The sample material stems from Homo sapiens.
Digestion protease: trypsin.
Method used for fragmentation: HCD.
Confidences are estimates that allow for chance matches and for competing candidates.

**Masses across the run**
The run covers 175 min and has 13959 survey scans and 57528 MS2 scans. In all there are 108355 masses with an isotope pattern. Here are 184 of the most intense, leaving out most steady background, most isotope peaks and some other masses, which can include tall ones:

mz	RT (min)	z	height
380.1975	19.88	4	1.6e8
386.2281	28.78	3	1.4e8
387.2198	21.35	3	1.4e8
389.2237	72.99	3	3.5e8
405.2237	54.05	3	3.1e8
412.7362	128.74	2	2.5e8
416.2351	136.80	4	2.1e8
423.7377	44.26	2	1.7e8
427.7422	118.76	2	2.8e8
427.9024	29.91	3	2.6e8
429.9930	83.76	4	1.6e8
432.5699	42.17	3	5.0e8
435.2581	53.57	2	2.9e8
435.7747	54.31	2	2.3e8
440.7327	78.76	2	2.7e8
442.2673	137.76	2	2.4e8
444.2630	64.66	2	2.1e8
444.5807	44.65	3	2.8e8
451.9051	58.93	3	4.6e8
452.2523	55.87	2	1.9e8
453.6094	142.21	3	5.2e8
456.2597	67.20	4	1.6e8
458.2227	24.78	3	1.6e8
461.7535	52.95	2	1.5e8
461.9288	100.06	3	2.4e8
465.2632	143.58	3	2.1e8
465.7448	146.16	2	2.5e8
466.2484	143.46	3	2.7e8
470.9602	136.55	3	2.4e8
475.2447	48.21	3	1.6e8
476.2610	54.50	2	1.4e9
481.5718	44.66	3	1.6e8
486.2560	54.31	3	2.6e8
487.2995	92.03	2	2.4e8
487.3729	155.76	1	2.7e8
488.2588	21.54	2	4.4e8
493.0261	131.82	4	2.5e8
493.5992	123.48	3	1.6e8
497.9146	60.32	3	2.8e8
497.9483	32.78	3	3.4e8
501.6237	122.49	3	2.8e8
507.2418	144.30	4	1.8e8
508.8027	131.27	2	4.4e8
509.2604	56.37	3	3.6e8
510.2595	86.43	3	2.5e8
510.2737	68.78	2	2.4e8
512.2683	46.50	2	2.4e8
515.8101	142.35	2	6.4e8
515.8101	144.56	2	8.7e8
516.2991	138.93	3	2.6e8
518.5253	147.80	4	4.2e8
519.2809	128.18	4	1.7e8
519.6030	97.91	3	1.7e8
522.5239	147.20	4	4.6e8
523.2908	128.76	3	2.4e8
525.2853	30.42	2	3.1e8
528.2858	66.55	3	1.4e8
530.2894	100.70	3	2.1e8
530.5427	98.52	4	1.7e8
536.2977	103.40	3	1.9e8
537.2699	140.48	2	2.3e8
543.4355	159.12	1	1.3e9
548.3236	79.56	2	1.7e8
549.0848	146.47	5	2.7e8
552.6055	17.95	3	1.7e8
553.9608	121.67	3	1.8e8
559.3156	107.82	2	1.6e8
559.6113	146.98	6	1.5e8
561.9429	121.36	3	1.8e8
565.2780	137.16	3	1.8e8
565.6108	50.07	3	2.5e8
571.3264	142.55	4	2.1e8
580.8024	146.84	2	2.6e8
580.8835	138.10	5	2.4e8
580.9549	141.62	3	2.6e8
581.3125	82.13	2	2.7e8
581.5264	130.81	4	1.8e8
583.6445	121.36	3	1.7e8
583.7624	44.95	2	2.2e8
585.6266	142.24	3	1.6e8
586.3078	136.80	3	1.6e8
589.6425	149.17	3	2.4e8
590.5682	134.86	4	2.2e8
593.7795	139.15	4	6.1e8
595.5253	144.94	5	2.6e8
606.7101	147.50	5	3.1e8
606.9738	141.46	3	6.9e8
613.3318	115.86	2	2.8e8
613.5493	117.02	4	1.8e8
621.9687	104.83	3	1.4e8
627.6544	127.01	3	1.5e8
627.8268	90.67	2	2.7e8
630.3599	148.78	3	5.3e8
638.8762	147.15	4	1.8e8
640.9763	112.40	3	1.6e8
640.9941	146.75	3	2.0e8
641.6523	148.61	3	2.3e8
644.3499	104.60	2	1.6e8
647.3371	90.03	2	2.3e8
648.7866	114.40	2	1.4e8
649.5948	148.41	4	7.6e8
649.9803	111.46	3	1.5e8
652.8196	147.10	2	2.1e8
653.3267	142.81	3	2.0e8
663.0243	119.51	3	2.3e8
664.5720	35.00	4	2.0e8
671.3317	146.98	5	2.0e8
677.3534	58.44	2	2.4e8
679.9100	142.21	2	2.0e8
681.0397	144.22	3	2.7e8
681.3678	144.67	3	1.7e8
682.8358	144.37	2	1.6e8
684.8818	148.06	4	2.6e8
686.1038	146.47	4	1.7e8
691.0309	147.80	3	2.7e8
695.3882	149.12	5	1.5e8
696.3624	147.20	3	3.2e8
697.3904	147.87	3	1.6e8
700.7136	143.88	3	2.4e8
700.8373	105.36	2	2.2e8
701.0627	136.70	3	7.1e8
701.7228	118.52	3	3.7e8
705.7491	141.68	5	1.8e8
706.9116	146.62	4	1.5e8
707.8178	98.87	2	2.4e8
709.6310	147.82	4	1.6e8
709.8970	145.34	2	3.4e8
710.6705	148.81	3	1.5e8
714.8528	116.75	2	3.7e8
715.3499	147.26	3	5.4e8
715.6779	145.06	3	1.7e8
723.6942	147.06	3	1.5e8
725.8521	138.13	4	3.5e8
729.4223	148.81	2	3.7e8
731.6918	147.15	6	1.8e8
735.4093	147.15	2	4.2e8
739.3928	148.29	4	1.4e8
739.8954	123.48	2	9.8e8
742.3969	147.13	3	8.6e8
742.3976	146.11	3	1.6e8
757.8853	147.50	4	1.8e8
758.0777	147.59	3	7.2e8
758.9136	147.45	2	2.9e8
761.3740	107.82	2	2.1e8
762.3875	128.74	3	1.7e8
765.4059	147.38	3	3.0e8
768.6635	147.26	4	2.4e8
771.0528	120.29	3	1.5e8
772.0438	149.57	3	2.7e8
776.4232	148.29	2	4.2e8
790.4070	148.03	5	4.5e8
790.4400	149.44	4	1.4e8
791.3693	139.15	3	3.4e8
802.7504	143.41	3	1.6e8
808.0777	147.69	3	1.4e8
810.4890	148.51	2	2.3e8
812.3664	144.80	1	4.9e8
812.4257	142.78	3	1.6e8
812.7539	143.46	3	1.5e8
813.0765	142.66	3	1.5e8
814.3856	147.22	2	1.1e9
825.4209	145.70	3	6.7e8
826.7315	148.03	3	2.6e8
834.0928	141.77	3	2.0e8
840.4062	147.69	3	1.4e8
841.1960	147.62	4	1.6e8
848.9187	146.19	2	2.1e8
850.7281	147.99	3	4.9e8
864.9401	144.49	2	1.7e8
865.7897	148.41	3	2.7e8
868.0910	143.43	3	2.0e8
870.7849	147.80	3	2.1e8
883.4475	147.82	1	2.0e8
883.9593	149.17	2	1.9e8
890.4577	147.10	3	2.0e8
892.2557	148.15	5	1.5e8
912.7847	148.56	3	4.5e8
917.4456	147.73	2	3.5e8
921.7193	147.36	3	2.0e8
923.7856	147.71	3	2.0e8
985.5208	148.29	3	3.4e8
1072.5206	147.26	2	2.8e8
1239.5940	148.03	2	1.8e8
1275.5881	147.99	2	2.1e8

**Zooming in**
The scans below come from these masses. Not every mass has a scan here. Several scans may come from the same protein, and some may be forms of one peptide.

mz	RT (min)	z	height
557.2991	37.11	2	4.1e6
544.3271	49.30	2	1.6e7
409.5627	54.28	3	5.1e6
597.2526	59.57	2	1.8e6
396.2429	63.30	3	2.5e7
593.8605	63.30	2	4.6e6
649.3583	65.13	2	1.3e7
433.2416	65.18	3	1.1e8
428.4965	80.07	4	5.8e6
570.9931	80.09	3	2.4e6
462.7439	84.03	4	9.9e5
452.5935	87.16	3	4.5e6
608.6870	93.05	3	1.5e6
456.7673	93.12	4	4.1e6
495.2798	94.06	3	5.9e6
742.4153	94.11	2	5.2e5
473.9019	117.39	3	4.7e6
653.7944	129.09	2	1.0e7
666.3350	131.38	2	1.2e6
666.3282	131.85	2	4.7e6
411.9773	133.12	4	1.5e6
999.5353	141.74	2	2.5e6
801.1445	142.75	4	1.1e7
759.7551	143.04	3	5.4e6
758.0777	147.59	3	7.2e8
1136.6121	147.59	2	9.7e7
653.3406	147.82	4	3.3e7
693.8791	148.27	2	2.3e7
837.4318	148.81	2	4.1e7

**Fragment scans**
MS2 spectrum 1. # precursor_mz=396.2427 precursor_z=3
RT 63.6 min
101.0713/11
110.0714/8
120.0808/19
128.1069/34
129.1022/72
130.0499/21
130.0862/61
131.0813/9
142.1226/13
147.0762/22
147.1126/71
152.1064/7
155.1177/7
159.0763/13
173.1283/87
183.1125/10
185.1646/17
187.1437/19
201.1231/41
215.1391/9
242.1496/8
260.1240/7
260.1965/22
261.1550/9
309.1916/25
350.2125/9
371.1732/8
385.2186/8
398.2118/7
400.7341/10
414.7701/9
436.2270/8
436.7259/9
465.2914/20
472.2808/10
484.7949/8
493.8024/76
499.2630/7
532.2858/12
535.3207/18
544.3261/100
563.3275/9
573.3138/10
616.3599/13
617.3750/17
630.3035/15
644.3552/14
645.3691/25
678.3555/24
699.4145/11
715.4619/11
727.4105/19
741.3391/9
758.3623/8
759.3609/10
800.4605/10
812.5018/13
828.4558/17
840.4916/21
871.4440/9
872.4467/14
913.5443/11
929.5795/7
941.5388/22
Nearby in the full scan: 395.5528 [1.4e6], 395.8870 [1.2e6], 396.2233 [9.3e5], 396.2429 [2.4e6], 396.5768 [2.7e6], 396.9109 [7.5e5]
Best hit: VTGTLERGILK
Match confidence: high
Protein: Elongation factor Tu, mitochondrial (TUFM, P49411)
Annotation: 147.11 = y1, 260.20 = y2, 187.14 = y3^2+, 414.77 = y7^2+, 929.58 = y8, 465.29 = y8^2+, 493.80 = y9^2+, 544.33 = y10^2+, 201.12 = b2, 472.28 = b5, 129.10 = y1-H2O, 130.09 = y1-NH3, 484.79 = y9-H2O^2+, 535.32 = y10-H2O^2+, 183.11 = b2-H2O, 173.13 = a2, 131.08 = int TG-CO, 159.08 = int TG, 215.14 = int TL, 260.12 = int TGT

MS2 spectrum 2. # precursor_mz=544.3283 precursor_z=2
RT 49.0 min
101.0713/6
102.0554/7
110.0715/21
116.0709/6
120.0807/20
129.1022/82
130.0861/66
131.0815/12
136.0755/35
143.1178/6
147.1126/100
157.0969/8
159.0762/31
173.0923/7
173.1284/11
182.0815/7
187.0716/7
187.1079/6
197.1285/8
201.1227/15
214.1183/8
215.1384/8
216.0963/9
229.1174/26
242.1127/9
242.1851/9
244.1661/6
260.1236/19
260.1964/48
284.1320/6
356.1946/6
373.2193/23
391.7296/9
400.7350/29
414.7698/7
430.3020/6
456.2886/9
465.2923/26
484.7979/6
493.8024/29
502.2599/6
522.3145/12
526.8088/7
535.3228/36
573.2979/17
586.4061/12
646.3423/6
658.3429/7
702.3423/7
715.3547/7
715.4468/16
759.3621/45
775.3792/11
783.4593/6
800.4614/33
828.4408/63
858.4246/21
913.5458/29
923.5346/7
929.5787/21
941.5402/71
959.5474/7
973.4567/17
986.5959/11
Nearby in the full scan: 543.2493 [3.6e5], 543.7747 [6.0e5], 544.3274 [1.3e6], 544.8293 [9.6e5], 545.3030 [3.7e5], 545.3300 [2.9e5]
Relative to scan 1, this peptide measures about 99.06 Da lighter. The peaks in common include that scan's y1, y2, y7^2+, y8, y8^2+ and y9^2+.
Best hit: TGTLERGILK
Match confidence: high
Protein: Elongation factor Tu, mitochondrial (TUFM, P49411)
Annotation: 147.11 = y1, 260.20 = y2, 430.30 = y4, 586.41 = y5, 715.45 = y6, 414.77 = y7^2+, 929.58 = y8, 465.29 = y8^2+, 986.60 = y9, 493.80 = y9^2+, 159.08 = b2, 260.12 = b3, 941.54 = b9, 129.10 = y1-H2O, 130.09 = y1-NH3, 242.19 = y2-H2O, 456.29 = y8-H2O^2+, 484.80 = y9-H2O^2+, 242.11 = b3-H2O, 923.53 = b9-H2O, 131.08 = a2, 913.55 = a9, 535.32 = precursor-H2O^2+, 197.13 = int TL-H2O, 215.14 = int TL, 102.06 = immonium E

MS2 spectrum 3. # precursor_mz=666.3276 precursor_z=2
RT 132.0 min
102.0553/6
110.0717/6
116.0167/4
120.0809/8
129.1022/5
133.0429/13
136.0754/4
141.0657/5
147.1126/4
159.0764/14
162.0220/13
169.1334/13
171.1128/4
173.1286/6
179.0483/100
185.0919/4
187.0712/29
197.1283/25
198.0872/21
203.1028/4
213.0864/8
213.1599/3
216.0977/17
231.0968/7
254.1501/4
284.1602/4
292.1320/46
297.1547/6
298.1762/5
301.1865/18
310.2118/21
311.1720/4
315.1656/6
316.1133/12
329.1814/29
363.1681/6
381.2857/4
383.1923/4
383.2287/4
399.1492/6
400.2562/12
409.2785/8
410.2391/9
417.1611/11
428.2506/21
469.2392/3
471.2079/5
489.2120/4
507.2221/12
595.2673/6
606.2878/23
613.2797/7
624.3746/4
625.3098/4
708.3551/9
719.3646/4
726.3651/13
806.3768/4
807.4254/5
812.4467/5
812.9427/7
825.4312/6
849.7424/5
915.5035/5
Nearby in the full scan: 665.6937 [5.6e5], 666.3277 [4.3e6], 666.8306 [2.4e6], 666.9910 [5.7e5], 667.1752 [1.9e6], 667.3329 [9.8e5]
Best hit: GEETPVIVGSALC[Carbamidomethyl]
Match confidence: high
Protein: Elongation factor Tu, mitochondrial (TUFM, P49411)
Annotation: 179.05 = y1, 292.13 = y2, 363.17 = y3, 507.22 = y5, 606.29 = y6, 915.50 = y9, 187.07 = b2, 316.11 = b3, 417.16 = b4, 613.28 = b6, 726.37 = b7, 825.43 = b8, 489.21 = y5-H2O, 399.15 = b4-H2O, 595.27 = b6-H2O, 708.36 = b7-H2O, 807.43 = b8-H2O, 159.08 = a2, 169.13 = int PV-CO, 197.13 = int PV, 198.09 = int GSA-H2O, 203.10 = int ET-CO, 213.09 = int ET-H2O, 213.16 = int VI, 216.10 = int GSA, 231.10 = int ET, 298.18 = int TPV, 310.21 = int PVI, 315.17 = int VGSA, 329.18 = int GSAL, 409.28 = int PVIV, 102.06 = immonium E, 133.04 = immonium C(cam)

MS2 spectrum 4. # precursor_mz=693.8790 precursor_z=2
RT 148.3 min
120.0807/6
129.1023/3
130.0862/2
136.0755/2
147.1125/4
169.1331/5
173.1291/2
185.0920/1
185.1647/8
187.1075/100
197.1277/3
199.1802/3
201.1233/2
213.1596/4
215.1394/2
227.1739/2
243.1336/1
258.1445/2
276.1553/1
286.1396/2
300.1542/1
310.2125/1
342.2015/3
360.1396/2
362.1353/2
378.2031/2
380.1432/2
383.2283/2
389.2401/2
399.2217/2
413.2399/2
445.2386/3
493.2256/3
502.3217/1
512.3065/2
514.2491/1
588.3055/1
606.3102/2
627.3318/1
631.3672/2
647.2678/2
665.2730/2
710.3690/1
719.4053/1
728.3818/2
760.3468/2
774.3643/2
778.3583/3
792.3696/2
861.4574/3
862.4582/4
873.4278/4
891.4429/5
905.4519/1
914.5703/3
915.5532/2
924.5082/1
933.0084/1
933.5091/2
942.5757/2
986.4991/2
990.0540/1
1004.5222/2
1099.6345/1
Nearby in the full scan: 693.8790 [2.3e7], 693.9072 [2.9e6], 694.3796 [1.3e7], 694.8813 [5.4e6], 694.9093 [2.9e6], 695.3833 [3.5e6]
Best hit: LLDAVDTYIPVPA
Match confidence: high
Protein: Elongation factor Tu, mitochondrial (TUFM, P49411)
Annotation: 187.11 = y2, 383.23 = y4, 227.17 = b2, 342.20 = b3, 413.24 = b4, 512.31 = b5, 627.33 = b6, 728.38 = b7, 891.44 = b8, 1004.52 = b9, 710.37 = b7-H2O, 873.43 = b8-H2O, 199.18 = a2, 169.13 = int PV-CO, 197.13 = int PV, 286.14 = int DAV, 300.15 = int LDA, 310.21 = int IPV, 362.14 = int DTY-H2O, 378.20 = int TYI, 380.14 = int DTY, 399.22 = int LDAV, 493.23 = int DTYI, 136.08 = immonium Y

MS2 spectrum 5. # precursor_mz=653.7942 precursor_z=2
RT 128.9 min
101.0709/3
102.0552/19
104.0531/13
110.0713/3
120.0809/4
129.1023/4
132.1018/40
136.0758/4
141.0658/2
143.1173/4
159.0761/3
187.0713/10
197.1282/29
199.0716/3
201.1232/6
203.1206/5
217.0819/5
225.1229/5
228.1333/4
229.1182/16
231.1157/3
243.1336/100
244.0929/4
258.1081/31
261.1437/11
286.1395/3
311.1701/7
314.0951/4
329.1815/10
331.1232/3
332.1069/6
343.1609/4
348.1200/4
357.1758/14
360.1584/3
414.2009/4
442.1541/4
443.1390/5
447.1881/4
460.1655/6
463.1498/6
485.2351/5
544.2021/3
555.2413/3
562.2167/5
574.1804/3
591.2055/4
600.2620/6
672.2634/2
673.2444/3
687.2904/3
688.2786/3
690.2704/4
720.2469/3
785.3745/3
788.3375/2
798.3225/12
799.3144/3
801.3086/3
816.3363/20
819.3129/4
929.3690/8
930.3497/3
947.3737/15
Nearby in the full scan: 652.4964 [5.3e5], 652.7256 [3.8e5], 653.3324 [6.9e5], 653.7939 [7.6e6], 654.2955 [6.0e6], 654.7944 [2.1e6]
Best hit: ADAVQDSEMVEL
Match confidence: high
Protein: Elongation factor Tu, mitochondrial (TUFM, P49411)
Annotation: 132.10 = y1, 261.14 = y2, 187.07 = b2, 258.11 = b3, 357.18 = b4, 485.24 = b5, 600.26 = b6, 687.29 = b7, 816.34 = b8, 947.37 = b9, 243.13 = y2-H2O, 798.32 = b8-H2O, 799.31 = b8-NH3, 929.37 = b9-H2O, 930.35 = b9-NH3, 159.08 = a2, 329.18 = a4, 788.34 = a8, 199.07 = int SE-H2O, 201.12 = int VE-CO, 203.12 = int MV-CO, 217.08 = int SE, 228.13 = int VQ, 229.12 = int VE, 231.12 = int MV, 244.09 = int QD, 286.14 = int DAV, 314.10 = int DSE-H2O, 331.12 = int QDS, 332.11 = int DSE, 343.16 = int VQD, 348.12 = int SEM, 360.16 = int EMV, 414.20 = int DAVQ, 447.19 = int SEMV, 460.17 = int QDSE, 463.15 = int DSEM, 101.07 = immonium Q, 102.06 = immonium E, 104.05 = immonium M

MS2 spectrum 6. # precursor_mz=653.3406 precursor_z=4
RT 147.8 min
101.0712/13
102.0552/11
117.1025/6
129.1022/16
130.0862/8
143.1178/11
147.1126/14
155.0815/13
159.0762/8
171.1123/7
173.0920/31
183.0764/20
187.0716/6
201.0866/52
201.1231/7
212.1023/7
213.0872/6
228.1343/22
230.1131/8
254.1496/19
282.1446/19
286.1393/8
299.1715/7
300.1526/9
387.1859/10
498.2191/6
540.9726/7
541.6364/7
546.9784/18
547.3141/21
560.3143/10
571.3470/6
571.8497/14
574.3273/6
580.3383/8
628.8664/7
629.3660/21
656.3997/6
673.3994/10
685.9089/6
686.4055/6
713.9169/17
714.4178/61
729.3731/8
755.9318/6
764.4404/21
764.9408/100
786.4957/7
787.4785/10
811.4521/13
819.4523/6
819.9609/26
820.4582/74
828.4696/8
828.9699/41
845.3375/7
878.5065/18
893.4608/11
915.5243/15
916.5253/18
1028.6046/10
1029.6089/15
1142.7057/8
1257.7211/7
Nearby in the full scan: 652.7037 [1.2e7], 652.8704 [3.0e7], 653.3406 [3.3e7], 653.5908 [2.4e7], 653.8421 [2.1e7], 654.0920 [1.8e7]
Best hit: GEETPVIVGSALC[Carbamidomethyl]ALEGRDPELGLK
Match confidence: low
Protein: Elongation factor Tu, mitochondrial (TUFM, P49411), if the peptide is right
Annotation: 147.11 = y1, 656.40 = y6, 729.37 = y13^2+, 893.46 = y17^2+, 187.07 = b2, 129.10 = y1-H2O, 130.09 = y1-NH3, 159.08 = a2, 102.06 = immonium E

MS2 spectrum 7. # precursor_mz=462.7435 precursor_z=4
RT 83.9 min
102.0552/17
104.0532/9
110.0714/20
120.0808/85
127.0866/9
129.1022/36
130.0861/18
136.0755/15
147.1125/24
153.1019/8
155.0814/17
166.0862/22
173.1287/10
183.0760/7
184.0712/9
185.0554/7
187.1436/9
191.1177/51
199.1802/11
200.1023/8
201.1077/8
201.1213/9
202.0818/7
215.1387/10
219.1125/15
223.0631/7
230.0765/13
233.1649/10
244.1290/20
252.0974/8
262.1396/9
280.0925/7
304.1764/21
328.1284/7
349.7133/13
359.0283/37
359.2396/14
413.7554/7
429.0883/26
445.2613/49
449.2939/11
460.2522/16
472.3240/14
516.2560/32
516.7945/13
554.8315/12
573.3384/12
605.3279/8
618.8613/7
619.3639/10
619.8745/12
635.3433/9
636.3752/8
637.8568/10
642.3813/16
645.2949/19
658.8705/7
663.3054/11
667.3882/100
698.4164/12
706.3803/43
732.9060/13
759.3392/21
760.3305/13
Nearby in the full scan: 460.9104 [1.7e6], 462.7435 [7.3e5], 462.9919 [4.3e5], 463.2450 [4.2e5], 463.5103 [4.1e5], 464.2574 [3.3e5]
Best hit: NDGPMPQTREHLLLAR
Match confidence: fairly high
Protein: Elongation factor Tu, mitochondrial (TUFM, P49411)
Annotation: 359.24 = y3, 472.32 = y4, 554.83 = y9^2+, 618.86 = y10^2+, 667.39 = y11^2+, 445.26 = y11^3+, 732.91 = y12^2+, 230.08 = b2, 658.87 = y11-NH3^2+, 202.08 = a2, 102.06 = immonium E, 104.05 = immonium M, 110.07 = immonium H, 619.36 = y10^2+ 13C

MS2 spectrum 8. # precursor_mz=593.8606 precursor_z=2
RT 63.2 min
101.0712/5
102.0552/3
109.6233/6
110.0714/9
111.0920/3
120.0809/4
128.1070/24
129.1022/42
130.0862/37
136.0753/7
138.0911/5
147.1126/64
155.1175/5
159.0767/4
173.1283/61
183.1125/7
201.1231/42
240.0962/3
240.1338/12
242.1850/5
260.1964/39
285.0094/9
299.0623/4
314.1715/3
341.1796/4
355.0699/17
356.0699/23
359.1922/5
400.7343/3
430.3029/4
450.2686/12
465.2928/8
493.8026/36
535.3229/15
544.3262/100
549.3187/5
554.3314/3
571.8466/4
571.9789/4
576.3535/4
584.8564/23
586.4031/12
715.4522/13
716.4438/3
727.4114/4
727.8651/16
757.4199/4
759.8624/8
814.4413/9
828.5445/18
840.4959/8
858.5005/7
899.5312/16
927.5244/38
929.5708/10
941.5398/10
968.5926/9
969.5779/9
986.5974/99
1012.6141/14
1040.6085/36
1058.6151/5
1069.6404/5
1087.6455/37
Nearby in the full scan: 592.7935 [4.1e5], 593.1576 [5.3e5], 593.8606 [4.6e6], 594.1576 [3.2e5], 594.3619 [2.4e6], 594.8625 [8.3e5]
The same neutral mass as scan 1, in a different charge state and at about the same time. The peaks in common include that scan's b2, y1, y2, y8, y8^2+, y9^2+ and y10^2+.
Best hit: VTGTLERGILK
Match confidence: high
Protein: Elongation factor Tu, mitochondrial (TUFM, P49411)
Annotation: 147.11 = y1, 260.20 = y2, 430.30 = y4, 586.40 = y5, 715.45 = y6, 929.57 = y8, 465.29 = y8^2+, 986.60 = y9, 493.80 = y9^2+, 1087.65 = y10, 544.33 = y10^2+, 201.12 = b2, 359.19 = b4, 757.42 = b7, 814.44 = b8, 927.52 = b9, 1040.61 = b10, 129.10 = y1-H2O, 130.09 = y1-NH3, 242.19 = y2-H2O, 968.59 = y9-H2O, 969.58 = y9-NH3, 1069.64 = y10-H2O, 535.32 = y10-H2O^2+, 183.11 = b2-H2O, 240.13 = b3-H2O, 341.18 = b4-H2O, 173.13 = a2, 899.53 = a9, 1012.61 = a10, 584.86 = precursor-H2O^2+, 159.08 = int TG, 102.06 = immonium E

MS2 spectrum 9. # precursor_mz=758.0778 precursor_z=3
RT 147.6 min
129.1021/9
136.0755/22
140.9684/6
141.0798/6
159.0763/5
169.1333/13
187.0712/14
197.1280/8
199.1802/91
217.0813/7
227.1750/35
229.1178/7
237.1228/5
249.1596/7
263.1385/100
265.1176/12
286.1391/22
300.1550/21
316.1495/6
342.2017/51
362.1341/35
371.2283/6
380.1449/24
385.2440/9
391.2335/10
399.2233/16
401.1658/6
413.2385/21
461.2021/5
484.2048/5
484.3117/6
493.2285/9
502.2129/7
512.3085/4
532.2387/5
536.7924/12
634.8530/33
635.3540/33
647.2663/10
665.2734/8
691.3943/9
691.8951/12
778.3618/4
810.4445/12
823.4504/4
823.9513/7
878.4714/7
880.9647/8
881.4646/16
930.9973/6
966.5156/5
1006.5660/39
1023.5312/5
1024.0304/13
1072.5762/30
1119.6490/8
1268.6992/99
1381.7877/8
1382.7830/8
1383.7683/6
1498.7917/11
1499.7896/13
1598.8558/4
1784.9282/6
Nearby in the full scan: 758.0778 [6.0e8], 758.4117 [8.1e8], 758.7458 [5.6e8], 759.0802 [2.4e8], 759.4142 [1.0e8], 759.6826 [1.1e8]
Against scan 4, the neutral mass is about 885.47 Da heavier. The peaks in common include that scan's b2, b3, b4 and b5. Moved by the same mass: that scan's y2 to 1072.58 (y9 here), y4 to 1268.70 (y11 here).
Best hit: LLDAVDTYIPVPARDLEKPF
Match confidence: high
Protein: Elongation factor Tu, mitochondrial (TUFM, P49411)
Annotation: 263.14 = y2, 391.23 = y3, 1072.58 = y9, 536.79 = y9^2+, 1268.70 = y11, 634.85 = y11^2+, 1381.79 = y12, 691.39 = y12^2+, 823.45 = y14^2+, 880.96 = y15^2+, 1023.53 = y18^2+, 227.18 = b2, 342.20 = b3, 413.24 = b4, 512.31 = b5, 199.18 = a2, 385.24 = a4, 484.31 = a5, 159.08 = int DA-CO, 169.13 = int PV-CO, 187.07 = int DA, 197.13 = int PV, 217.08 = int DT, 229.12 = int LD, 237.12 = int TY-CO, 265.12 = int TY, 286.14 = int DAV, 300.16 = int LDA, 316.15 = int VDT, 362.13 = int DTY-H2O, 371.23 = int LEK, 380.14 = int DTY, 399.22 = int LDAV, 401.17 = int DAVD, 493.23 = int DTYI, 136.08 = immonium Y, 635.35 = y11^2+ 13C, 691.90 = y12^2+ 13C, 823.95 = y14^2+ 13C, 881.46 = y15^2+ 13C, 1382.78 = y12 13C

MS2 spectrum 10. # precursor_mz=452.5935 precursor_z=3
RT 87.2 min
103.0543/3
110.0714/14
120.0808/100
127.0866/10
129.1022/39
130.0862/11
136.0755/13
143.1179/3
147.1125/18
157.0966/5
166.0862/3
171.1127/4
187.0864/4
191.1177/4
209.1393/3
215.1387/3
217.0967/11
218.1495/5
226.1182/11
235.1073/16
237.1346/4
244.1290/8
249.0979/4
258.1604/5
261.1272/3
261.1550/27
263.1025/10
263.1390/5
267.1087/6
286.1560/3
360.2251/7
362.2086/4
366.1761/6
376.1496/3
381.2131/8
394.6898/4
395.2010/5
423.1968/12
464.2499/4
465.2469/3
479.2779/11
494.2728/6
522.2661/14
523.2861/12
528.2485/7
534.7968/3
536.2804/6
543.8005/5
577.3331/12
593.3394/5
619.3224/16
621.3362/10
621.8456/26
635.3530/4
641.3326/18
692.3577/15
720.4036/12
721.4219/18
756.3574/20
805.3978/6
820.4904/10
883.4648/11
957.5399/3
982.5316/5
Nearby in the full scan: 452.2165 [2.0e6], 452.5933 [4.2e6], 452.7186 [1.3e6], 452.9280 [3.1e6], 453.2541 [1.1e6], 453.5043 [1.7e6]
Best hit: IGVEHVVVYVNK
Match confidence: high
Protein: Elongation factor Tu, mitochondrial (TUFM, P49411)
Annotation: 147.11 = y1, 261.16 = y2, 360.23 = y3, 523.29 = y4, 721.42 = y6, 820.49 = y7, 957.54 = y8, 479.28 = y8^2+, 543.80 = y9^2+, 593.34 = y10^2+, 621.85 = y11^2+, 171.11 = b2, 536.28 = b5, 635.35 = b6, 129.10 = y1-H2O, 130.09 = y1-NH3, 244.13 = y2-NH3, 534.80 = y9-H2O^2+, 381.21 = b4-H2O, 143.12 = a2, 362.21 = int VVY, 366.18 = int VEH, 423.20 = int GVEH, 465.25 = int VEHV, 110.07 = immonium H, 136.08 = immonium Y

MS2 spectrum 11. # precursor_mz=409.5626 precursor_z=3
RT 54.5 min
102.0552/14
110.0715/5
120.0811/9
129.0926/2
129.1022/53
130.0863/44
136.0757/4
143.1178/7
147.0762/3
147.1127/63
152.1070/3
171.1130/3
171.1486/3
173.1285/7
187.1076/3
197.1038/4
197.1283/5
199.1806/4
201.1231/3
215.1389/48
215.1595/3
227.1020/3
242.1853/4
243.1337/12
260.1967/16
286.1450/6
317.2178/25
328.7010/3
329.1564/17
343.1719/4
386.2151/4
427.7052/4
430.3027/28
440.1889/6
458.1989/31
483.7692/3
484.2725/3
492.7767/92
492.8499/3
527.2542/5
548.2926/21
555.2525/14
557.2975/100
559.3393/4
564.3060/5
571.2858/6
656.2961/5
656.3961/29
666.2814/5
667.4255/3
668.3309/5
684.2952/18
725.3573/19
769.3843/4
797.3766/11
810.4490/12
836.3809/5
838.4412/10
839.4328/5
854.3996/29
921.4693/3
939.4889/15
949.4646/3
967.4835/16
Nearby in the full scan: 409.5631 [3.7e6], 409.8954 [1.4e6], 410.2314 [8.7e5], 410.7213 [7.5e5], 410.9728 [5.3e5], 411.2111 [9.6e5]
Best hit: LEGRDPELGLK
Match confidence: high
Protein: Elongation factor Tu, mitochondrial (TUFM, P49411)
Annotation: 147.11 = y1, 260.20 = y2, 317.22 = y3, 430.30 = y4, 559.34 = y5, 656.40 = y6, 328.70 = y6^2+, 386.22 = y7^2+, 492.78 = y9^2+, 557.30 = y10^2+, 243.13 = b2, 571.29 = b5, 286.15 = b5^2+, 668.33 = b6, 797.38 = b7, 967.48 = b9, 129.10 = y1-H2O, 130.09 = y1-NH3, 242.19 = y2-H2O, 483.77 = y9-H2O^2+, 548.29 = y10-H2O^2+, 949.46 = b9-H2O, 215.14 = a2, 769.38 = a7, 939.49 = a9, 143.12 = int LG-CO, 171.11 = int LG, 227.10 = int PE, 329.16 = int GRD, 343.17 = int EGR, 458.20 = int EGRD, 102.06 = immonium E, 484.27 = y9-H2O^2+ 13C

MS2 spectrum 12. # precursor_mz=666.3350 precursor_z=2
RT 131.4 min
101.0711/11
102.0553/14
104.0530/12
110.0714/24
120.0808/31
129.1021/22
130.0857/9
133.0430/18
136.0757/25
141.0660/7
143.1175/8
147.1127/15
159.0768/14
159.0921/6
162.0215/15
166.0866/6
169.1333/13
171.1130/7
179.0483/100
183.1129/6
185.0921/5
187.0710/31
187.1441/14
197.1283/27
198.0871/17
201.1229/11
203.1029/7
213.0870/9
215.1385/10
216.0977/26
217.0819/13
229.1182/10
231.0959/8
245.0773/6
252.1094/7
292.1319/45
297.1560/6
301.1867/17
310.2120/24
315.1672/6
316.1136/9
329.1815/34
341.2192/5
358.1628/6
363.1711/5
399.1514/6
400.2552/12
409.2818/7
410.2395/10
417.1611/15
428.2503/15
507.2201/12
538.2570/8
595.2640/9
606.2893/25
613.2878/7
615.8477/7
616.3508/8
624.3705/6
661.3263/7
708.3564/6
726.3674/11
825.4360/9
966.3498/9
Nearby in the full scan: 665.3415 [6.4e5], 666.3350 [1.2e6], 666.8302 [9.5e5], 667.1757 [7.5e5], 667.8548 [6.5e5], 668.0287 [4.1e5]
Same precursor as scan 3. Recurring here: that scan's b6, b7, b8, y1, y2, y3, y5 and y6.
Best hit: GEETPVIVGSALC[Carbamidomethyl]
Match confidence: fairly high
Protein: Elongation factor Tu, mitochondrial (TUFM, P49411)
Annotation: 179.05 = y1, 292.13 = y2, 363.17 = y3, 507.22 = y5, 606.29 = y6, 187.07 = b2, 316.11 = b3, 417.16 = b4, 613.29 = b6, 726.37 = b7, 825.44 = b8, 399.15 = b4-H2O, 595.26 = b6-H2O, 708.36 = b7-H2O, 159.08 = a2, 198.09 = int GSA-H2O, 216.10 = int GSA, 310.21 = int PVI, 315.17 = int VGSA, 329.18 = int GSAL, 409.28 = int PVIV, 102.06 = immonium E, 133.04 = immonium C(cam)

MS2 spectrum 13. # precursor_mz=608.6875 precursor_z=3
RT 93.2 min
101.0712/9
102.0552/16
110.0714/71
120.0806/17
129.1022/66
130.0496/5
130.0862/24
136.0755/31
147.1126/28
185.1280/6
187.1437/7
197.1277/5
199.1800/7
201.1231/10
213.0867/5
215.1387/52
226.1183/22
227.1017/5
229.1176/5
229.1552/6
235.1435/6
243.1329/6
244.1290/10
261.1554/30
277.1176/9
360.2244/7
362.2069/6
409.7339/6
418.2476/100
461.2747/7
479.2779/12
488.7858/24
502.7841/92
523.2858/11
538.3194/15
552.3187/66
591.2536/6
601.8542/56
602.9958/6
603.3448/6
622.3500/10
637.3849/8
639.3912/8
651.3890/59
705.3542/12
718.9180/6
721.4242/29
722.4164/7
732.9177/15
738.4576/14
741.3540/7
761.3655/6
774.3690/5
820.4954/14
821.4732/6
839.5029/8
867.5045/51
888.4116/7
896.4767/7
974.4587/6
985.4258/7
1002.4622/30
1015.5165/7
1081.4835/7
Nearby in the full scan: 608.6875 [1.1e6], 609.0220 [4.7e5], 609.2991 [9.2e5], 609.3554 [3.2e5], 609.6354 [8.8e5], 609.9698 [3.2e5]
Relative to scan 10, this peptide measures about 468.28 Da heavier. Shared peaks include that scan's y1, y2, y3, y4, y6, y7 and y8^2+. Shifted by that mass: that scan's b2 to 639.39 (b6 here).
Best hit: LARQIGVEHVVVYVNK
Match confidence: high
Protein: Elongation factor Tu, mitochondrial (TUFM, P49411)
Annotation: 147.11 = y1, 261.16 = y2, 360.22 = y3, 523.29 = y4, 622.35 = y5, 721.42 = y6, 820.50 = y7, 479.28 = y8^2+, 185.13 = b2, 235.14 = b4^2+, 639.39 = b6, 738.46 = b7, 867.50 = b8, 502.78 = b9^2+, 552.32 = b10^2+, 601.85 = b11^2+, 651.39 = b12^2+, 732.92 = b13^2+, 129.10 = y1-H2O, 130.09 = y1-NH3, 244.13 = y2-NH3, 839.50 = a8, 201.12 = int VE-CO, 229.12 = int VE, 362.21 = int VVY, 461.27 = int VVVY, 101.07 = immonium Q, 102.06 = immonium E, 110.07 = immonium H, 136.08 = immonium Y

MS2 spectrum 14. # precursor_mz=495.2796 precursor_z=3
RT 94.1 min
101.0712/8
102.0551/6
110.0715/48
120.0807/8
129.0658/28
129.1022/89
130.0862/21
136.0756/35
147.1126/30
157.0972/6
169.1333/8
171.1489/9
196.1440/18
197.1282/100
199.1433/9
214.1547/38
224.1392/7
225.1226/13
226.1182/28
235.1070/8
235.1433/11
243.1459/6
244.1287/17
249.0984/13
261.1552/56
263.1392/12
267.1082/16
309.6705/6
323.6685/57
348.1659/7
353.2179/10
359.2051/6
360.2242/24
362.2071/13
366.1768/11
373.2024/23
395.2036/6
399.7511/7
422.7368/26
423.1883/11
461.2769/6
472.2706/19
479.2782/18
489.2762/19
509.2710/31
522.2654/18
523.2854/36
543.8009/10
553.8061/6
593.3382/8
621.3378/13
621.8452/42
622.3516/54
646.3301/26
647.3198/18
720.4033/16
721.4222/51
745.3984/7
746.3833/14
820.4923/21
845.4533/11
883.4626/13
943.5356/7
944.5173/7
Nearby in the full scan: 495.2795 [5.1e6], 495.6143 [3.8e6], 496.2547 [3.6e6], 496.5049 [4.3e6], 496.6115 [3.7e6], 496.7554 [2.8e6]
Against scan 10, the neutral mass is about 128.06 Da heavier. Shared peaks include scan 10's y3, y4, y6, y7, y8^2+, y9^2+, y10^2+ and y11^2+.
Best hit: QIGVEHVVVYVNK
Match confidence: high
Protein: Elongation factor Tu, mitochondrial (TUFM, P49411)
Annotation: 147.11 = y1, 261.16 = y2, 360.22 = y3, 523.29 = y4, 622.35 = y5, 721.42 = y6, 820.49 = y7, 479.28 = y8^2+, 543.80 = y9^2+, 593.34 = y10^2+, 621.85 = y11^2+, 129.10 = y1-H2O, 130.09 = y1-NH3, 243.15 = y2-H2O, 244.13 = y2-NH3, 224.14 = b2-H2O, 225.12 = b2-NH3, 509.27 = b5-H2O, 646.33 = b6-H2O, 647.32 = b6-NH3, 323.67 = b6-H2O^2+, 745.40 = b7-H2O, 746.38 = b7-NH3, 373.20 = b7-H2O^2+, 845.45 = b8-NH3, 422.74 = b8-H2O^2+, 943.54 = b9-H2O, 944.52 = b9-NH3, 472.27 = b9-H2O^2+, 553.81 = b10-H2O^2+, 101.07 = a1, 214.15 = a2, 489.28 = precursor-H2O^3+, 157.10 = int GV, 171.15 = int VV-CO, 199.14 = int VV, 235.14 = int VY-CO, 249.10 = int EH-H2O, 263.14 = int VY, 267.11 = int EH, 348.17 = int VEH-H2O, 362.21 = int VVY, 366.18 = int VEH, 461.28 = int VVVY, 102.06 = immonium E, 110.07 = immonium H, 136.08 = immonium Y

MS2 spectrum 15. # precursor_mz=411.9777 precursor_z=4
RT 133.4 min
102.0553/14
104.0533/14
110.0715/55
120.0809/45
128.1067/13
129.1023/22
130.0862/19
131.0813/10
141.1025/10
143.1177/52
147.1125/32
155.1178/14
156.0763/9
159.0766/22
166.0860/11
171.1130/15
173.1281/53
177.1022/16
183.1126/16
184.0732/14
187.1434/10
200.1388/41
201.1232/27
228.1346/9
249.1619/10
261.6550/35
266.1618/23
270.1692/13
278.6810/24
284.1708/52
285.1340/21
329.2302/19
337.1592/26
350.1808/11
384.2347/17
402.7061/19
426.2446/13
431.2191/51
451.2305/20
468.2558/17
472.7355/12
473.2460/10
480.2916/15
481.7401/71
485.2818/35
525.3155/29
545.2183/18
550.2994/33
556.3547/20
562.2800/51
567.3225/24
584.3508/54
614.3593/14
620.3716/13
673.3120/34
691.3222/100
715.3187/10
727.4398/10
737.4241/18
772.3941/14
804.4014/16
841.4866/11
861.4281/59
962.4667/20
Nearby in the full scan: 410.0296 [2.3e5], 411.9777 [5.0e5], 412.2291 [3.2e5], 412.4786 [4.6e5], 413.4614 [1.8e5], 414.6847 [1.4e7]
Best hit: NIRTVVTGIEMFHK
Match confidence: high
Protein: Elongation factor Tu, mitochondrial (TUFM, P49411)
Annotation: 147.11 = y1, 284.17 = y2, 562.28 = y4, 691.32 = y5, 804.40 = y6, 402.71 = y6^2+, 861.43 = y7, 431.22 = y7^2+, 962.47 = y8, 481.74 = y8^2+, 228.13 = b2, 384.23 = b3, 485.28 = b4, 584.35 = b5, 841.49 = b8, 129.10 = y1-H2O, 130.09 = y1-NH3, 266.16 = y2-H2O, 673.31 = y5-H2O, 337.16 = y5-H2O^2+, 472.74 = y8-H2O^2+, 468.26 = b4-NH3, 567.32 = b5-NH3, 200.14 = a2, 556.35 = a5, 131.08 = int TG-CO, 143.12 = int GI-CO, 159.08 = int TG, 171.11 = int GI, 173.13 = int TV-CO, 183.11 = int TV-H2O, 201.12 = int TV, 285.13 = int FH, 545.22 = int EMFH, 102.06 = immonium E, 104.05 = immonium M, 110.07 = immonium H, 120.08 = immonium F

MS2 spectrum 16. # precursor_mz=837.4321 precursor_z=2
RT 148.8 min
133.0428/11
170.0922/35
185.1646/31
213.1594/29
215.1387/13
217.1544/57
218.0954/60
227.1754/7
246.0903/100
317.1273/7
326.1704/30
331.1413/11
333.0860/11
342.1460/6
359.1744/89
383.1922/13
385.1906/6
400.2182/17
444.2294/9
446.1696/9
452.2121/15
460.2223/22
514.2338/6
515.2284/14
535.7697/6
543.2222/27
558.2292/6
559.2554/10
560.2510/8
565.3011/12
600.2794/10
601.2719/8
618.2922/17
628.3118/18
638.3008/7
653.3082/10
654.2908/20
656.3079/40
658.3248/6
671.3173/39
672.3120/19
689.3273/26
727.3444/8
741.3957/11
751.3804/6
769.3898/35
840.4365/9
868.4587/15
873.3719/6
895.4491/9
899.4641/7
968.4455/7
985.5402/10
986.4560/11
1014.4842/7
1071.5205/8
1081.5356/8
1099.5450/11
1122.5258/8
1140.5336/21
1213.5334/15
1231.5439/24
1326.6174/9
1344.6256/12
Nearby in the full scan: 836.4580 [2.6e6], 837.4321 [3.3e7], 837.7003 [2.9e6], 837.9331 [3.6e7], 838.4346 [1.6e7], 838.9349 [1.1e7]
Best hit: NMITGTAPLDGC[Carbamidomethyl]ILVV
Match confidence: high
Protein: Elongation factor Tu, mitochondrial (TUFM, P49411)
Annotation: 217.15 = y2, 985.54 = y9, 246.09 = b2, 359.17 = b3, 460.22 = b4, 618.29 = b6, 689.33 = b7, 899.46 = b9, 1014.48 = b10, 1071.52 = b11, 1231.54 = b12, 1344.63 = b13, 342.15 = b3-NH3, 600.28 = b6-H2O, 671.32 = b7-H2O, 1213.53 = b12-H2O, 1326.62 = b13-H2O, 218.10 = a2, 185.16 = int LV-CO, 213.16 = int LV, 215.14 = int IT, 227.18 = int IL, 326.17 = int PLD, 331.14 = int GC[Carbamidomethyl]I, 333.09 = int DGC[Carbamidomethyl], 383.19 = int PLDG, 444.23 = int GC[Carbamidomethyl]IL, 446.17 = int LDGC[Carbamidomethyl], 543.22 = int PLDGC[Carbamidomethyl], 656.31 = int PLDGC[Carbamidomethyl]I, 133.04 = immonium C(cam)

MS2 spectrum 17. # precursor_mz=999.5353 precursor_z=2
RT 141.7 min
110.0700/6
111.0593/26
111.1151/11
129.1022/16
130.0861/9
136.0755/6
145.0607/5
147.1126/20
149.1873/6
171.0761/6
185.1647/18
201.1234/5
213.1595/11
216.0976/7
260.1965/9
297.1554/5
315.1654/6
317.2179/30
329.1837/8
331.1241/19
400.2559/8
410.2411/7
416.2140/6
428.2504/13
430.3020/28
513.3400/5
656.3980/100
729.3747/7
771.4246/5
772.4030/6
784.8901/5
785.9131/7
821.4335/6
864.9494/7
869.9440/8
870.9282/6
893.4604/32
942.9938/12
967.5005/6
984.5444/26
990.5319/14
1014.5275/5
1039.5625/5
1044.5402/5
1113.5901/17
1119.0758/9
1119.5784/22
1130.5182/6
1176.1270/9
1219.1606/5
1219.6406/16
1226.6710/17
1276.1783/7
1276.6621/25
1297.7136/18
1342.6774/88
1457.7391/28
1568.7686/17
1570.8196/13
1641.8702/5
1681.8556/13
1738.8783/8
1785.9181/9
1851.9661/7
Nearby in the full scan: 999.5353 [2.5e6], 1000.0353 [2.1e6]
Against scan 11, this peptide measures about 771.39 Da heavier. The peaks in common include scan 11's y1, y2, y3, y4 and y6. Moved by the same mass, divided by the ion's charge: scan 11's b2 to 1014.53 (b10 here), b5 to 1342.68 (b13 here), b7 to 1568.77 (b15 here), b9 to 1738.88 (b17 here), y10^2+ to 942.99 (y18^2+ here).
Best hit: IVGSALC[Carbamidomethyl]ALEGRDPELGLK
Match confidence: high
Protein: Elongation factor Tu, mitochondrial (TUFM, P49411)
Annotation: 147.11 = y1, 260.20 = y2, 317.22 = y3, 430.30 = y4, 656.40 = y6, 771.42 = y7, 984.54 = y9, 1113.59 = y10, 1226.67 = y11, 1297.71 = y12, 1457.74 = y13, 729.37 = y13^2+, 1570.82 = y14, 785.91 = y14^2+, 1641.87 = y15, 821.43 = y15^2+, 864.95 = y16^2+, 1785.92 = y17, 893.46 = y17^2+, 942.99 = y18^2+, 213.16 = b2, 428.25 = b5, 772.40 = b8, 1014.53 = b10, 1342.68 = b13, 1568.77 = b15, 784.89 = b15^2+, 1681.86 = b16, 1738.88 = b17, 869.94 = b17^2+, 1851.97 = b18, 129.10 = y1-H2O, 130.09 = y1-NH3, 410.24 = b5-H2O, 185.16 = a2, 400.26 = a5, 990.53 = precursor-H2O^2+, 145.06 = int GS, 216.10 = int GSA, 315.17 = int VGSA, 329.18 = int GSAL

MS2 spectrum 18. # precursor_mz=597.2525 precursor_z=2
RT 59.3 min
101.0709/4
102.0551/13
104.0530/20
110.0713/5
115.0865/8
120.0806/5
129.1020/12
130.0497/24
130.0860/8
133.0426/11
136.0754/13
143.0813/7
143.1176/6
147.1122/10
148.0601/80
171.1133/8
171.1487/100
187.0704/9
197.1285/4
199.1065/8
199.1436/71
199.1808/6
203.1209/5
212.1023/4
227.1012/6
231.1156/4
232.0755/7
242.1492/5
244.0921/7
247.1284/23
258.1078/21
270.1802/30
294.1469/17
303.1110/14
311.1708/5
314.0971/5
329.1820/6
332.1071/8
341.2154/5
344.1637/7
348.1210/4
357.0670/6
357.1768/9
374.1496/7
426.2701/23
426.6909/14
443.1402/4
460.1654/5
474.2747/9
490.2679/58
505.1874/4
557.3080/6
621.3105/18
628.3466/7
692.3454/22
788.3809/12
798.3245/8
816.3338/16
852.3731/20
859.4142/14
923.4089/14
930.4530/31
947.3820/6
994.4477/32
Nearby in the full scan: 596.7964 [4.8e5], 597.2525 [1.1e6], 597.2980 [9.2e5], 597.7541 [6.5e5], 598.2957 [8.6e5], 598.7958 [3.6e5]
Against scan 5, the neutral mass is about 113.08 Da lighter. The peaks in common include scan 5's b2, b3, b4, b8 and b9. Moved by the same mass: scan 5's y2 to 148.06 (y1 here).
Best hit: ADAVQDSEMVE
Match confidence: high
Protein: Elongation factor Tu, mitochondrial (TUFM, P49411)
Annotation: 148.06 = y1, 247.13 = y2, 187.07 = b2, 258.11 = b3, 357.18 = b4, 816.33 = b8, 947.38 = b9, 130.05 = y1-H2O, 798.32 = b8-H2O, 329.18 = a4, 314.10 = int DSE-H2O, 332.11 = int DSE, 348.12 = int SEM, 460.17 = int QDSE, 101.07 = immonium Q, 102.06 = immonium E, 104.05 = immonium M

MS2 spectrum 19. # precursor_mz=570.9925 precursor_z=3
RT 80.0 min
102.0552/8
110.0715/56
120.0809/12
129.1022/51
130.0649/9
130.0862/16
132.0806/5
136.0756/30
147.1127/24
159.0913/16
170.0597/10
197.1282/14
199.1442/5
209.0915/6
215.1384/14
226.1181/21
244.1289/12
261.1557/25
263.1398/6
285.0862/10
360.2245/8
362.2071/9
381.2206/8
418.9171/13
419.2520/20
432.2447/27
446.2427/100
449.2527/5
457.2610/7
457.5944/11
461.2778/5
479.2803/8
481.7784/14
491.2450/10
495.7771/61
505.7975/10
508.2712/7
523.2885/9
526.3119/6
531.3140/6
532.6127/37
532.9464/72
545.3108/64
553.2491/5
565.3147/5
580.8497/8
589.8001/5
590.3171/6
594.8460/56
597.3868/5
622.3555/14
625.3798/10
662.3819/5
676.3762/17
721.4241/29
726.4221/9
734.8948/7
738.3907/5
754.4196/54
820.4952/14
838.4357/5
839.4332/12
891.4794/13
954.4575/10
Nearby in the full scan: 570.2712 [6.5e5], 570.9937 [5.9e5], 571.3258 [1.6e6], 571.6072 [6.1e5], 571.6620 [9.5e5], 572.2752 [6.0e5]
Relative to scan 13, this peptide measures about 113.09 Da lighter. The peaks in common include scan 13's y1, y2, y3, y4, y5, y6, y7 and y8^2+. Moved by the same mass, divided by the ion's charge: that scan's b6 to 526.31 (b5 here), b7 to 625.38 (b6 here), b8 to 754.42 (b7 here), b9^2+ to 446.24 (b8^2+ here), b10^2+ to 495.78 (b9^2+ here).
Best hit: ARQIGVEHVVVYVNK
Match confidence: high
Protein: Elongation factor Tu, mitochondrial (TUFM, P49411)
Annotation: 147.11 = y1, 261.16 = y2, 360.22 = y3, 523.29 = y4, 622.36 = y5, 721.42 = y6, 820.50 = y7, 479.28 = y8^2+, 526.31 = b5, 625.38 = b6, 754.42 = b7, 891.48 = b8, 446.24 = b8^2+, 495.78 = b9^2+, 545.31 = b10^2+, 594.85 = b11^2+, 676.38 = b12^2+, 129.10 = y1-H2O, 130.09 = y1-NH3, 244.13 = y2-NH3, 597.39 = a6, 726.42 = a7, 565.31 = precursor-NH3^3+, 199.14 = int VV, 263.14 = int VY, 362.21 = int VVY, 461.28 = int VVVY, 102.06 = immonium E, 110.07 = immonium H, 136.08 = immonium Y

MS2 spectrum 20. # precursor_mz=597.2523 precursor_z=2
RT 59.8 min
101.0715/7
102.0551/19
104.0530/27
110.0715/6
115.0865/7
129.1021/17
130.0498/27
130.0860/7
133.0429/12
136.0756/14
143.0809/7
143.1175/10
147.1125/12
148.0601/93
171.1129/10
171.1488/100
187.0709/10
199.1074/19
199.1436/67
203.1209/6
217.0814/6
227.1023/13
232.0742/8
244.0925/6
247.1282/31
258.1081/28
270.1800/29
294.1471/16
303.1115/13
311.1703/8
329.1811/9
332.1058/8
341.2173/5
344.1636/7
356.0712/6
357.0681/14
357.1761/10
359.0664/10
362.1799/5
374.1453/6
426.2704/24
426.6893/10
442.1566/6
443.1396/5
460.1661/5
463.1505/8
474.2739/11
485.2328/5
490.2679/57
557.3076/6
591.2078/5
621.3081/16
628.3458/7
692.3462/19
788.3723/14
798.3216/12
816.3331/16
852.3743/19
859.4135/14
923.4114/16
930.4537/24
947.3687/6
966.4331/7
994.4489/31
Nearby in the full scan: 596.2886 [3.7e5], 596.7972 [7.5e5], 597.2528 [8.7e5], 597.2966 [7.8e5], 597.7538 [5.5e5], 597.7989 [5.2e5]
The same precursor as scan 18. The peaks in common include scan 18's b2, b3, b4, b8, b9, y1 and y2.
Best hit: ADAVQDSEMVE
Match confidence: high
Protein: Elongation factor Tu, mitochondrial (TUFM, P49411)
Annotation: 148.06 = y1, 247.13 = y2, 187.07 = b2, 258.11 = b3, 357.18 = b4, 485.23 = b5, 816.33 = b8, 947.37 = b9, 130.05 = y1-H2O, 798.32 = b8-H2O, 329.18 = a4, 332.11 = int DSE, 460.17 = int QDSE, 463.15 = int DSEM, 101.07 = immonium Q, 102.06 = immonium E, 104.05 = immonium M

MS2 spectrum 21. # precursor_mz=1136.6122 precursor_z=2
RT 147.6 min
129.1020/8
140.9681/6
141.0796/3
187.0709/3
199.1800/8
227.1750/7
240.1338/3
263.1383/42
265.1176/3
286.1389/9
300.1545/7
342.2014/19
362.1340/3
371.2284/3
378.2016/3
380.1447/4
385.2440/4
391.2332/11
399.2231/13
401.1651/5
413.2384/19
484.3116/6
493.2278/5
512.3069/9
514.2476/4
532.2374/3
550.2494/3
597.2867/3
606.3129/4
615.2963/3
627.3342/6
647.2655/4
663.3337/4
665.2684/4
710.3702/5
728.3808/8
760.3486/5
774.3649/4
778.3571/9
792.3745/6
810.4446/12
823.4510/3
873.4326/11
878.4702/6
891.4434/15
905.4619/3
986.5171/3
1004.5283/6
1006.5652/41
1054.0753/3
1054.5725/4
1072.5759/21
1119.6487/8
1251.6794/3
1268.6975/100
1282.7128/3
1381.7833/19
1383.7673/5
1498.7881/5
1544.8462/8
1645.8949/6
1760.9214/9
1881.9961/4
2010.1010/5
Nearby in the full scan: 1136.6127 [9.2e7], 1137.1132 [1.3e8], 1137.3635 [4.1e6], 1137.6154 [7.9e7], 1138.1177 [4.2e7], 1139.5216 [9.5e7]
The same neutral mass as scan 9, in a different charge state and at about the same time. Recurring here: scan 9's b4, b5, y2, y3, y9, y11, y12 and y14^2+.
Best hit: LLDAVDTYIPVPARDLEKPF
Match confidence: high
Protein: Elongation factor Tu, mitochondrial (TUFM, P49411)
Annotation: 263.14 = y2, 391.23 = y3, 1072.58 = y9, 1268.70 = y11, 1381.78 = y12, 1544.85 = y13, 1645.89 = y14, 823.45 = y14^2+, 1760.92 = y15, 227.18 = b2, 342.20 = b3, 413.24 = b4, 512.31 = b5, 627.33 = b6, 728.38 = b7, 891.44 = b8, 1004.53 = b9, 1882.00 = b17, 2010.10 = b18, 1054.08 = b19^2+, 1054.57 = y9-H2O, 1251.68 = y11-NH3, 710.37 = b7-H2O, 873.43 = b8-H2O, 986.52 = b9-H2O, 199.18 = a2, 385.24 = a4, 484.31 = a5, 187.07 = int DA, 265.12 = int TY, 286.14 = int DAV, 300.15 = int LDA, 362.13 = int DTY-H2O, 371.23 = int LEK, 378.20 = int TYI, 380.14 = int DTY, 399.22 = int LDAV, 401.17 = int DAVD, 493.23 = int DTYI

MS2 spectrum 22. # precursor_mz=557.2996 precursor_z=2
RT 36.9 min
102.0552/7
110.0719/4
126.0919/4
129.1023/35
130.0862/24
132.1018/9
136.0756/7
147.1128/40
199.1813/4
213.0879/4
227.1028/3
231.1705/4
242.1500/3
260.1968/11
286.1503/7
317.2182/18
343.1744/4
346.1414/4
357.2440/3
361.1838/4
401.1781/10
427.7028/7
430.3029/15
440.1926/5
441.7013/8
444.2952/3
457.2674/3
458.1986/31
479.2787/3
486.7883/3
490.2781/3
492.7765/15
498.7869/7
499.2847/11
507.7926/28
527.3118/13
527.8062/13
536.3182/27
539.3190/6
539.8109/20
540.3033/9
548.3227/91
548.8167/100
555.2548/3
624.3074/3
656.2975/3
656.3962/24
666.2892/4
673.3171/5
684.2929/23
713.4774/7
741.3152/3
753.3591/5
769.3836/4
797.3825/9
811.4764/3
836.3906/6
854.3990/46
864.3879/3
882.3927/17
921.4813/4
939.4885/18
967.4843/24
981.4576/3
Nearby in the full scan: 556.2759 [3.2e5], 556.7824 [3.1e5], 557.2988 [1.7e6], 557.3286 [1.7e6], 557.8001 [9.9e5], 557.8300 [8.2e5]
Relative to scan 11, this peptide measures about 113.08 Da lighter. The peaks in common include that scan's y1, y2, y3, y4, y6 and y9^2+. Moved by the same mass: scan 11's b5 to 458.20 (b4 here), b6 to 555.25 (b5 here), b7 to 684.29 (b6 here), b9 to 854.40 (b8 here).
Best hit: EGRDPELGLK
Match confidence: high
Protein: Elongation factor Tu, mitochondrial (TUFM, P49411)
Annotation: 147.11 = y1, 260.20 = y2, 317.22 = y3, 430.30 = y4, 656.40 = y6, 492.78 = y9^2+, 343.17 = b3, 458.20 = b4, 555.25 = b5, 684.29 = b6, 797.38 = b7, 854.40 = b8, 427.70 = b8^2+, 967.48 = b9, 129.10 = y1-H2O, 130.09 = y1-NH3, 440.19 = b4-H2O, 666.29 = b6-H2O, 836.39 = b8-H2O, 102.06 = a1, 656.30 = a6, 769.38 = a7, 939.49 = a9

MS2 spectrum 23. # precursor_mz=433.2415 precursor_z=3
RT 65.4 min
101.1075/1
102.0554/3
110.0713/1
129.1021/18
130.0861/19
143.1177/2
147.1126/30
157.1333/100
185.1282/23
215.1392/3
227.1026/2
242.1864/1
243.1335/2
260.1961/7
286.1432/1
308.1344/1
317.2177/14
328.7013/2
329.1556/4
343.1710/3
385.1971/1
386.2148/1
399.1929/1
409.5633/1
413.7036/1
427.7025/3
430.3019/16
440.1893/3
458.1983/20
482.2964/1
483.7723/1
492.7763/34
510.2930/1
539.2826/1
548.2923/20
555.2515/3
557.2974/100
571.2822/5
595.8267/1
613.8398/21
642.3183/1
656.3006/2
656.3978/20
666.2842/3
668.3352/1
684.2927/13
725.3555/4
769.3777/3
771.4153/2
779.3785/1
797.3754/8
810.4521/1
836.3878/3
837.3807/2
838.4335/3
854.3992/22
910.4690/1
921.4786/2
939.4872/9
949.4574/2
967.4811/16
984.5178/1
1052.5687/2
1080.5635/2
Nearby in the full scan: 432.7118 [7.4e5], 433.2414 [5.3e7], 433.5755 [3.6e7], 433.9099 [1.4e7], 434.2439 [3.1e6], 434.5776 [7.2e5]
Against scan 11, this peptide measures about 71.04 Da heavier. The peaks in common include that scan's y2, y3, y4, y6, y6^2+, y7^2+, y9^2+ and y10^2+. Moved by the same mass: scan 11's b5 to 642.32 (b6 here).
Best hit: ALEGRDPELGLK
Match confidence: high
Protein: Elongation factor Tu, mitochondrial (TUFM, P49411)
Annotation: 147.11 = y1, 260.20 = y2, 317.22 = y3, 430.30 = y4, 656.40 = y6, 328.70 = y6^2+, 386.21 = y7^2+, 492.78 = y9^2+, 557.30 = y10^2+, 613.84 = y11^2+, 409.56 = y11^3+, 185.13 = b2, 642.32 = b6, 129.10 = y1-H2O, 130.09 = y1-NH3, 242.19 = y2-H2O, 483.77 = y9-H2O^2+, 548.29 = y10-H2O^2+, 157.13 = a2, 215.14 = int LE-CO, 227.10 = int PE, 243.13 = int LE, 329.16 = int GRD, 343.17 = int EGR, 458.20 = int EGRD, 510.29 = int PELGL, 101.11 = immonium K, 102.06 = immonium E

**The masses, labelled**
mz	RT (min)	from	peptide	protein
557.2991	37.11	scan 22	EGRDPELGLK	TUFM
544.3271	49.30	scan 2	TGTLERGILK	TUFM
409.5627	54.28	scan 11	LEGRDPELGLK	TUFM
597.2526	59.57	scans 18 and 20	ADAVQDSEMVE	TUFM
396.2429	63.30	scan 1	VTGTLERGILK	TUFM
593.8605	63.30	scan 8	VTGTLERGILK	TUFM
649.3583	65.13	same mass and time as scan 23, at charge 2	ALEGRDPELGLK	TUFM
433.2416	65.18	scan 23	ALEGRDPELGLK	TUFM
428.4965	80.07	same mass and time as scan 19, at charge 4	ARQIGVEHVVVYVNK	TUFM
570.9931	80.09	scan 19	ARQIGVEHVVVYVNK	TUFM
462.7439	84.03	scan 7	NDGPMPQTREHLLLAR	TUFM
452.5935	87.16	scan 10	IGVEHVVVYVNK	TUFM
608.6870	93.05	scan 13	LARQIGVEHVVVYVNK	TUFM
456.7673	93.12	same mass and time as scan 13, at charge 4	LARQIGVEHVVVYVNK	TUFM
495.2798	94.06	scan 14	QIGVEHVVVYVNK	TUFM
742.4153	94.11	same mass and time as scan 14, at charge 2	QIGVEHVVVYVNK	TUFM
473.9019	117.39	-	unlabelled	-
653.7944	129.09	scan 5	ADAVQDSEMVEL	TUFM
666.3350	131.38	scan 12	GEETPVIVGSALC[Carbamidomethyl]	TUFM
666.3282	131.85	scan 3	GEETPVIVGSALC[Carbamidomethyl]	TUFM
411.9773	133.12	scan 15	NIRTVVTGIEMFHK	TUFM
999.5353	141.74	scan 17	IVGSALC[Carbamidomethyl]ALEGRDPELGLK	TUFM
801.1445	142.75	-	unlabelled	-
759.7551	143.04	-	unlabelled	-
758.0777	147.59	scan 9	LLDAVDTYIPVPARDLEKPF	TUFM
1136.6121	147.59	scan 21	LLDAVDTYIPVPARDLEKPF	TUFM
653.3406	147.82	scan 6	GEETPVIVGSALC[Carbamidomethyl]ALEGRDPELGLK (uncertain)	TUFM, if the peptide is right
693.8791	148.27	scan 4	LLDAVDTYIPVPA	TUFM
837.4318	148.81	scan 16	NMITGTAPLDGC[Carbamidomethyl]ILVV	TUFM

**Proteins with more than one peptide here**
- Scans 1, 2, 3, 4, 5, 7, 8, 9, 10, 11, 12, 13, 14, 15, 16, 17, 18, 19, 20, 21, 22 and 23: 18 peptides of Elongation factor Tu, mitochondrial (TUFM, P49411). These scans cover residues 139-154, 157-197, 213-237, 242-261, 278-288 and 301-314 of its 455 residues. Scan 6 may belong here too.